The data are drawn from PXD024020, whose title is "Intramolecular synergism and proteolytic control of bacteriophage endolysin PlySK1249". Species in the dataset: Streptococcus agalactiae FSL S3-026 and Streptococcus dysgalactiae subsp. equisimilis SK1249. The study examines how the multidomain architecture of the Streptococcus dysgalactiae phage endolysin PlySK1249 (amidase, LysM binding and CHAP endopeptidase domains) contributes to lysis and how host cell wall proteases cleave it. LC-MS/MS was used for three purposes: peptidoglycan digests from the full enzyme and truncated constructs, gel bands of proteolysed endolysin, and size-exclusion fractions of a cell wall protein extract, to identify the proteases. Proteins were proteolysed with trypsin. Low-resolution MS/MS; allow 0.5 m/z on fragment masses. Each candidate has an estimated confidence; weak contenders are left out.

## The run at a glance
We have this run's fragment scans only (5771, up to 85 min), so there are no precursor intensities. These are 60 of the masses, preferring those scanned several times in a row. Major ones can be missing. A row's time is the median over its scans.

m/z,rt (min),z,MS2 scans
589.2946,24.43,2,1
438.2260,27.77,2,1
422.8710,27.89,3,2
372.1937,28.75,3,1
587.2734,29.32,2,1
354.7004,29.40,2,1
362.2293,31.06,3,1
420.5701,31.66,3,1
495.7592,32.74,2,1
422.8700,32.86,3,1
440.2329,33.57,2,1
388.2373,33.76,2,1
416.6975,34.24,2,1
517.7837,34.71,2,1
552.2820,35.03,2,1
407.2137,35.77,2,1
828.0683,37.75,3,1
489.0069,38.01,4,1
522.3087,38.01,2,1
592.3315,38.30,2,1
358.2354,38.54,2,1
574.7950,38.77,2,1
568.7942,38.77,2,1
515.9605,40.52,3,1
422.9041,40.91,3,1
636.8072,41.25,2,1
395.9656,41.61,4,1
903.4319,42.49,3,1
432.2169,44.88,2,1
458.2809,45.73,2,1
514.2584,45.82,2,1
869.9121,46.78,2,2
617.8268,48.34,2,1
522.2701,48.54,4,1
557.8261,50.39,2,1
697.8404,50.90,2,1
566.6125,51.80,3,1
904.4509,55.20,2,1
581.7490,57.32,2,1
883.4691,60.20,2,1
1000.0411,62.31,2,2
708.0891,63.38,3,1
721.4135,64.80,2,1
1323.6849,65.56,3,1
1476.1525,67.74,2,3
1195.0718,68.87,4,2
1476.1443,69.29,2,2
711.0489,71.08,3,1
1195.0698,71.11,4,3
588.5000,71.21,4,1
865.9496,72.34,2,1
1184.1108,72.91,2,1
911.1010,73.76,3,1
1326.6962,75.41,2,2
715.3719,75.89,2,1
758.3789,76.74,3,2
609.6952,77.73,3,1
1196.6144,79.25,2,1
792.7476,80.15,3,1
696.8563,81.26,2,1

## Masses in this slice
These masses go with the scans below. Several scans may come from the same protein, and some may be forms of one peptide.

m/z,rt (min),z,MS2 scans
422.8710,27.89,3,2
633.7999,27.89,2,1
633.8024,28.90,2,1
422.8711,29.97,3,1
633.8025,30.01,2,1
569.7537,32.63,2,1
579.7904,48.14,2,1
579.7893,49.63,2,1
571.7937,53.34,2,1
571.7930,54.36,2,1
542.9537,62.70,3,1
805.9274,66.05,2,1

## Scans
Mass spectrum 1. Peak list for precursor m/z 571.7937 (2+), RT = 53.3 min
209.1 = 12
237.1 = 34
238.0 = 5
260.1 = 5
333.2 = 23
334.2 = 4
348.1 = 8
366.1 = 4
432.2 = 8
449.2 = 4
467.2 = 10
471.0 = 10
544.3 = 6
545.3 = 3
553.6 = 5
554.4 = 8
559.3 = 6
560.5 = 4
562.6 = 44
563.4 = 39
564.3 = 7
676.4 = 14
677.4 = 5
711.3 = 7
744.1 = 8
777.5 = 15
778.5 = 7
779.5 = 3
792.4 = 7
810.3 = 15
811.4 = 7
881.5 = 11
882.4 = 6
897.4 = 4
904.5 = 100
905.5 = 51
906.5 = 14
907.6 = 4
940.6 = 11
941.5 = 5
Labelled peaks:
333.2  y(3)
348.1  b(3)-H2O
366.1  b(3)
432.2  y(4)
449.2  b(4)-H2O
467.2  b(4)
471.0  y(8)++
562.6  precursor-H2O++
676.4  y(6)
677.4  y(6) isotope
711.3  b(6)
777.5  y(7)
778.5  y(7) isotope
792.4  b(7)-H2O
810.3  b(7)
811.4  b(7) isotope
897.4  b(8)
940.6  y(8)
941.5  y(8) isotope
Candidate peptides:
- DSYTIMVSVK	very high

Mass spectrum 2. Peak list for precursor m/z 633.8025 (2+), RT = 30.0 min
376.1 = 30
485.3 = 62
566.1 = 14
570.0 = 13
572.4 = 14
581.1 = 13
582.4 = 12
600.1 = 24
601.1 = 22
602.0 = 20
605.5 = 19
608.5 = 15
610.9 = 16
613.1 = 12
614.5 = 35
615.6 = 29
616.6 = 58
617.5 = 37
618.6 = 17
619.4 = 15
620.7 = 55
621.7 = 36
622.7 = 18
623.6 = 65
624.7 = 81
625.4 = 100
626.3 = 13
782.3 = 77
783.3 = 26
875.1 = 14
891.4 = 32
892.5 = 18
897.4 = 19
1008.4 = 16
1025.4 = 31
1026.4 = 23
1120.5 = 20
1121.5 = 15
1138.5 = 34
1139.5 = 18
Labelled peaks:
376.1  y(3)
485.3  b(4)
570.0  y(10)++
572.4  b(5)
624.7  precursor-H2O++
782.3  y(7)
783.3  y(7) isotope
891.4  b(8)
892.5  b(8) isotope
897.4  y(8)
1008.4  y(9)-NH3
1025.4  y(9)
1026.4  y(9) isotope
1120.5  b(10)
1138.5  y(10)
1139.5  y(10) isotope
Candidate peptides:
- KLQDSGFDNDK	very high

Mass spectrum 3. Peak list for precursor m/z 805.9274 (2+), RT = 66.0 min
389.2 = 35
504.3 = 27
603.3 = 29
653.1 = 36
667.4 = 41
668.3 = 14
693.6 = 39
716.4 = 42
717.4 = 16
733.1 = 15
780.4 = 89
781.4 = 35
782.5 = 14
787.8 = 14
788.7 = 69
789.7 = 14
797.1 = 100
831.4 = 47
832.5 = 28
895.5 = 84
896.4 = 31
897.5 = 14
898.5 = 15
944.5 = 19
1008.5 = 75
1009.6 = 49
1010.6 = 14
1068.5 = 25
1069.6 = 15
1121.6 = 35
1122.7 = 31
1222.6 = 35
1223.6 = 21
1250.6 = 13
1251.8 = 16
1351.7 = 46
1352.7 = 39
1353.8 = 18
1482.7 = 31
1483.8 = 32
Labelled peaks:
389.2  y(3)
504.3  y(4)
603.3  b(5)
667.4  y(5)
668.3  y(5) isotope
716.4  b(6)
717.4  b(6) isotope
733.1  y(12)-H2O++
780.4  y(6)
781.4  y(6) isotope
797.1  precursor-H2O++
831.4  b(7)
832.5  b(7) isotope
895.5  y(7)
896.4  y(7) isotope
944.5  b(8)
1008.5  y(8)
1009.6  y(8) isotope
1121.6  y(9)
1122.7  y(9) isotope
1222.6  b(10)
1223.6  b(10) isotope
1250.6  y(10)
1351.7  y(11)
1352.7  y(11) isotope
1482.7  y(12)
1483.8  y(12) isotope
Candidate peptides:
- KMTEIIDLYDLTR	very high

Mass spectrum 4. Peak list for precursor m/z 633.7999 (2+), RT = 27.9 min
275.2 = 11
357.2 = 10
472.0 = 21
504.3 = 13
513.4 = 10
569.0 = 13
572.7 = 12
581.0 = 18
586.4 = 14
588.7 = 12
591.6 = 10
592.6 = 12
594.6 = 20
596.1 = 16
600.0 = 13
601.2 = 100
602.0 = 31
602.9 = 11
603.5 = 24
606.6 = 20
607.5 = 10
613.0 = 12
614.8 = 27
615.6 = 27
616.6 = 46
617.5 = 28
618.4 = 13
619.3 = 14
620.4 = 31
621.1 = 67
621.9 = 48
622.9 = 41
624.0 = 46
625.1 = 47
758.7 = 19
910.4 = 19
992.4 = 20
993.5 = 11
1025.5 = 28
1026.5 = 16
Labelled peaks:
275.2  y(2)
357.2  b(3)
504.3  y(4)
513.4  y(9)++
619.3  y(5)
625.1  precursor-H2O++
910.4  y(8)
992.4  b(9)
993.5  b(9) isotope
1025.5  y(9)
1026.5  y(9) isotope
Candidate peptides:
- LQDSGFDNDKK	very high

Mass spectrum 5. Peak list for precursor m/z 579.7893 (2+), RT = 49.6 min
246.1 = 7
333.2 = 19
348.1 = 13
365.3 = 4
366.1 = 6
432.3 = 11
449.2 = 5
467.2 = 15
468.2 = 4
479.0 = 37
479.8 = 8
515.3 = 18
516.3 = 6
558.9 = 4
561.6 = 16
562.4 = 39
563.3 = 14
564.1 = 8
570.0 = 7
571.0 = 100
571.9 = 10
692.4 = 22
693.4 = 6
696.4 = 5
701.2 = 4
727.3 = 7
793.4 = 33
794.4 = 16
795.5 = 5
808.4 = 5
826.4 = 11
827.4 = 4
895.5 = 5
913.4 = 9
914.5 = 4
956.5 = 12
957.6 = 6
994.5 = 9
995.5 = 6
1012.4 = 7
Relative to scan 1, this peptide measures about 15.99 Da heavier. Recurring here: that scan's b(3), b(4), y(3) and y(4). Shifted by that mass: scan 1's b(6) to 727.3, b(7) to 826.4, b(8) to 913.4, y(6) to 692.4, y(7) to 793.4.
Labelled peaks:
246.1  y(2)
333.2  y(3)
348.1  b(3)-H2O
366.1  b(3)
432.3  y(4)
449.2  b(4)-H2O
467.2  b(4)
468.2  b(4) isotope
479.0  y(8)++
562.4  y(5)-NH3 or b(5)-H2O
571.0  precursor-H2O++
692.4  y(6)
693.4  y(6) isotope
727.3  b(6)
793.4  y(7)
794.4  y(7) isotope
808.4  b(7)-H2O
826.4  b(7)
827.4  b(7) isotope
895.5  b(8)-H2O
913.4  b(8)
914.5  b(8) isotope
956.5  y(8)
957.6  y(8) isotope
994.5  b(9)-H2O
1012.4  b(9)
Candidate peptides:
- DSYTIM[+15.9949]VSVK	very high

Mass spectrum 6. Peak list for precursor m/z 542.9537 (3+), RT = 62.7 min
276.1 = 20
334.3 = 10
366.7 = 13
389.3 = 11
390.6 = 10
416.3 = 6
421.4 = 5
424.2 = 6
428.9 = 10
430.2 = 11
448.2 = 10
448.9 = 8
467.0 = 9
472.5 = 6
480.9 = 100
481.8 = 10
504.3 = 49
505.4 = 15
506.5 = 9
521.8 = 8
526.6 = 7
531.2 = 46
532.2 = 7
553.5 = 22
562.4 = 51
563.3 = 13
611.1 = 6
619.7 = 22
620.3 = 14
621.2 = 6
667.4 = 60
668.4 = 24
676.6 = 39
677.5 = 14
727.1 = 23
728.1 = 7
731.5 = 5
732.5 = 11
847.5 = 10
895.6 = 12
Against scan 3, the neutral mass is about 16.00 Da heavier. The peaks in common include scan 3's y(3), y(4), y(5) and y(7). Moved by the same mass: that scan's b(6) to 732.5, b(7) to 847.5.
Labelled peaks:
276.1  b(2) or y(2)
334.3  y(5)++
366.7  b(6)++
389.3  y(3)
424.2  b(7)++
448.2  y(7)++
480.9  b(8)++
504.3  y(4)
505.4  y(4) isotope
553.5  b(9)-H2O++
562.4  b(9)++
611.1  b(10)-H2O++
667.4  y(5)
668.4  y(5) isotope
676.6  y(11)++ or b(11)++
727.1  b(12)++
732.5  b(6)
847.5  b(7)
895.6  y(7)
Candidate peptides:
- KM[+15.9949]TEIIDLYDLTR	very high

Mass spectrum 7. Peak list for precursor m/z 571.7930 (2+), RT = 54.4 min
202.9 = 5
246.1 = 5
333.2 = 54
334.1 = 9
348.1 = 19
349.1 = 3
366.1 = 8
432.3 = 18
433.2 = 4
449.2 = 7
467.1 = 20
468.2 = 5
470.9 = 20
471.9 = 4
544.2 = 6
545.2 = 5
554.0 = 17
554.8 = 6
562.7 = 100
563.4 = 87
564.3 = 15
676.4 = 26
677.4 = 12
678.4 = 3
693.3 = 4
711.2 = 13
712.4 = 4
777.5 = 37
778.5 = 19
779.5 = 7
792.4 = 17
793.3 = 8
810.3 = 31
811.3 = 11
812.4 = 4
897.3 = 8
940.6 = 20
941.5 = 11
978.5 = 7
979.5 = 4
The same precursor as scan 1. The peaks in common include scan 1's b(7), b(8), y(3), y(4), y(6), y(7), y(8) and y(8)++.
Labelled peaks:
202.9  b(2)
246.1  y(2)
333.2  y(3)
348.1  b(3)-H2O
366.1  b(3)
432.3  y(4)
433.2  y(4) isotope
449.2  b(4)-H2O
467.1  b(4)
468.2  b(4) isotope
470.9  y(8)++
562.7  precursor-H2O++
676.4  y(6)
677.4  y(6) isotope
693.3  b(6)-H2O
711.2  b(6)
712.4  b(6) isotope
777.5  y(7)
778.5  y(7) isotope
792.4  b(7)-H2O
793.3  b(7)-H2O isotope
810.3  b(7)
811.3  b(7) isotope
897.3  b(8)
940.6  y(8)
941.5  y(8) isotope
978.5  b(9)-H2O
Candidate peptides:
- DSYTIMVSVK	very high

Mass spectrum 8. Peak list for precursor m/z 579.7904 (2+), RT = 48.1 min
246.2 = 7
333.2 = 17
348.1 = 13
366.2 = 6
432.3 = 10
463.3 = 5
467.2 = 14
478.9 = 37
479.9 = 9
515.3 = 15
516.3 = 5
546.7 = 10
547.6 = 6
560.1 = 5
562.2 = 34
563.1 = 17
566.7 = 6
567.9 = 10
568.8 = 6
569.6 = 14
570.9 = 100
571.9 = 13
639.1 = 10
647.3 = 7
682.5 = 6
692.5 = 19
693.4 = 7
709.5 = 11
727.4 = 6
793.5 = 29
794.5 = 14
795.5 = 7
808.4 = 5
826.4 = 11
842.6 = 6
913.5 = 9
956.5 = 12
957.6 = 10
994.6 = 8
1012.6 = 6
The same precursor as scan 5. Shared peaks include scan 5's b(9), y(2), y(3), y(4), y(6), y(7), y(8) and y(8)++.
Labelled peaks:
246.2  y(2)
333.2  y(3)
348.1  b(3)-H2O
366.2  b(3)
432.3  y(4)
467.2  b(4)
478.9  y(8)++
570.9  precursor-H2O++
692.5  y(6)
693.4  y(6) isotope
727.4  b(6)
793.5  y(7)
794.5  y(7) isotope
808.4  b(7)-H2O
826.4  b(7)
913.5  b(8)
956.5  y(8)
994.6  b(9)-H2O
1012.6  b(9)
Candidate peptides:
- DSYTIM[+15.9949]VSVK	very high

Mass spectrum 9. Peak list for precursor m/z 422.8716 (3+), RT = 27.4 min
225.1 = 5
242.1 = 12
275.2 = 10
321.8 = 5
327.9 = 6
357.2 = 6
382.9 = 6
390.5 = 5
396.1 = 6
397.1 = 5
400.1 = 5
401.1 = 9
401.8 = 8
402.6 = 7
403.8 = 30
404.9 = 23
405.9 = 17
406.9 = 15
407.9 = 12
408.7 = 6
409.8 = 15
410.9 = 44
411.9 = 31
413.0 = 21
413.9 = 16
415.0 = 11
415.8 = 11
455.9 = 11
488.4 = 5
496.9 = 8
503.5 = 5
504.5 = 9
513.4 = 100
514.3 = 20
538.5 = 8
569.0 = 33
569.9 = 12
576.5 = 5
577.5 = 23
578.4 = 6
The same neutral mass as scan 4, at another charge. Shared peaks include scan 4's b(3), y(2) and y(9)++.
Labelled peaks:
225.1  b(2)-NH3
242.1  b(2)
275.2  y(2)
357.2  b(3)
455.9  y(8)++
496.9  b(9)++
513.4  y(9)++
577.5  y(10)++
Candidate peptides:
- LQDSGFDNDKK	very high

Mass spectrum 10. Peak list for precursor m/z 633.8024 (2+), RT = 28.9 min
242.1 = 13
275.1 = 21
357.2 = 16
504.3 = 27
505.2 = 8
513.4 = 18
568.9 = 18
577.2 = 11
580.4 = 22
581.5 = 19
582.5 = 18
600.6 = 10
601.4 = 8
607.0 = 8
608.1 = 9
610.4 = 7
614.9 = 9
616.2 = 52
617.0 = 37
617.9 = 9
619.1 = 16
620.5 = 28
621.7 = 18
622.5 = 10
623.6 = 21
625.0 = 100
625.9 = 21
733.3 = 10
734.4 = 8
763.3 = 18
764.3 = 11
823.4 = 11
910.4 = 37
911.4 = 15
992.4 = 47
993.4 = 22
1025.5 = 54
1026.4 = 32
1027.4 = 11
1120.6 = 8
Same neutral mass as scan 9, at another charge, but 2 min later. The peaks in common include scan 9's b(2), b(3), y(2), y(9)++ and y(10)++.
Labelled peaks:
242.1  b(2)
275.1  y(2)
357.2  b(3)
504.3  y(4)
505.2  y(4) isotope
513.4  y(9)++
577.2  y(10)++
625.0  precursor-H2O++
763.3  b(7)
764.3  b(7) isotope
823.4  y(7)
910.4  y(8)
911.4  y(8) isotope
992.4  b(9)
993.4  b(9) isotope
1025.5  y(9)
1026.4  y(9) isotope
1120.6  b(10)
Candidate peptides:
- LQDSGFDNDKK	very high

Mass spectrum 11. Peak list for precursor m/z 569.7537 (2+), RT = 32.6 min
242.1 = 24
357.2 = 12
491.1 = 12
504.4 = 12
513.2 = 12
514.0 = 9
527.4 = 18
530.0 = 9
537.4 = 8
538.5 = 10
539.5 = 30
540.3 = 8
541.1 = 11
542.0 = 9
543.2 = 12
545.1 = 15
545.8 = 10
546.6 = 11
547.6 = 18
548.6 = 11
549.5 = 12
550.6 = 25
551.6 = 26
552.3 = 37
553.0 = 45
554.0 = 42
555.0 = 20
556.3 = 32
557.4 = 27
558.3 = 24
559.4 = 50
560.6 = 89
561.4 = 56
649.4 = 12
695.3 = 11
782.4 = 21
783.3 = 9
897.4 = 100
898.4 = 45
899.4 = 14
Against scan 4, the neutral mass is about 128.09 Da lighter. The peaks in common include that scan's b(3). Moved by the same mass: scan 4's y(5) to 491.1 (y(4) here), y(8) to 782.4 (y(7) here), y(9) to 897.4 (y(8) here).
Labelled peaks:
242.1  b(2)
357.2  b(3)
491.1  y(4)
513.2  y(9)++
560.6  precursor-H2O++
695.3  y(6)
782.4  y(7)
783.3  y(7) isotope
897.4  y(8)
898.4  y(8) isotope
Candidate peptides:
- LQDSGFDNDK	very high

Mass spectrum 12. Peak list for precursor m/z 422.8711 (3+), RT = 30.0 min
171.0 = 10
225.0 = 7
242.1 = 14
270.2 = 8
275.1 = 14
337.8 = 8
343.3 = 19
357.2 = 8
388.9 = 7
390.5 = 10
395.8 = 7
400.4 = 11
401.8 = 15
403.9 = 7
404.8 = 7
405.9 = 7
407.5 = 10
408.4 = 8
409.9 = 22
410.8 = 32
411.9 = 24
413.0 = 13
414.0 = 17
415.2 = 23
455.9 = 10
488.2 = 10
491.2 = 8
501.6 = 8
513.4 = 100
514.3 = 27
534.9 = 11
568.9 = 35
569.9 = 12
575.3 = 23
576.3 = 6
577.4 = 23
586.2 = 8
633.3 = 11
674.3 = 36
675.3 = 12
Same neutral mass as scan 10, in a different charge state. The peaks in common include scan 10's b(2), b(3), y(2), y(9)++ and y(10)++.
Labelled peaks:
225.0  b(2)-NH3
242.1  b(2)
275.1  y(2)
357.2  b(3)
455.9  y(8)++
513.4  y(9)++
577.4  y(10)++
Candidate peptides:
- LQDSGFDNDKK	very high

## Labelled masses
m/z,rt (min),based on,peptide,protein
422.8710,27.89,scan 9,LQDSGFDNDKK,lytG
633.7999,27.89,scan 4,LQDSGFDNDKK,lytG
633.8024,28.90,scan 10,LQDSGFDNDKK,lytG
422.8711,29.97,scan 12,LQDSGFDNDKK,lytG
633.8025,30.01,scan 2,KLQDSGFDNDK,lytG
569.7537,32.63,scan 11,LQDSGFDNDK,lytG
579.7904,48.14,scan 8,DSYTIM[+15.9949]VSVK,lytG
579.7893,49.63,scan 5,DSYTIM[+15.9949]VSVK,lytG
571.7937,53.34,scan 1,DSYTIMVSVK,lytG
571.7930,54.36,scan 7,DSYTIMVSVK,lytG
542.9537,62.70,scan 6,KM[+15.9949]TEIIDLYDLTR,lytG
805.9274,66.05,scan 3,KMTEIIDLYDLTR,lytG

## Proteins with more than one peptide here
- Scans 1, 2, 3, 4, 5, 6, 7, 8, 9, 10, 11 and 12: 5 peptides of Glucosaminidase domain-containing protein (lytG, R4Z8D7). These scans cover residues 144-153, 161-172 and 176-188 of its 191 residues.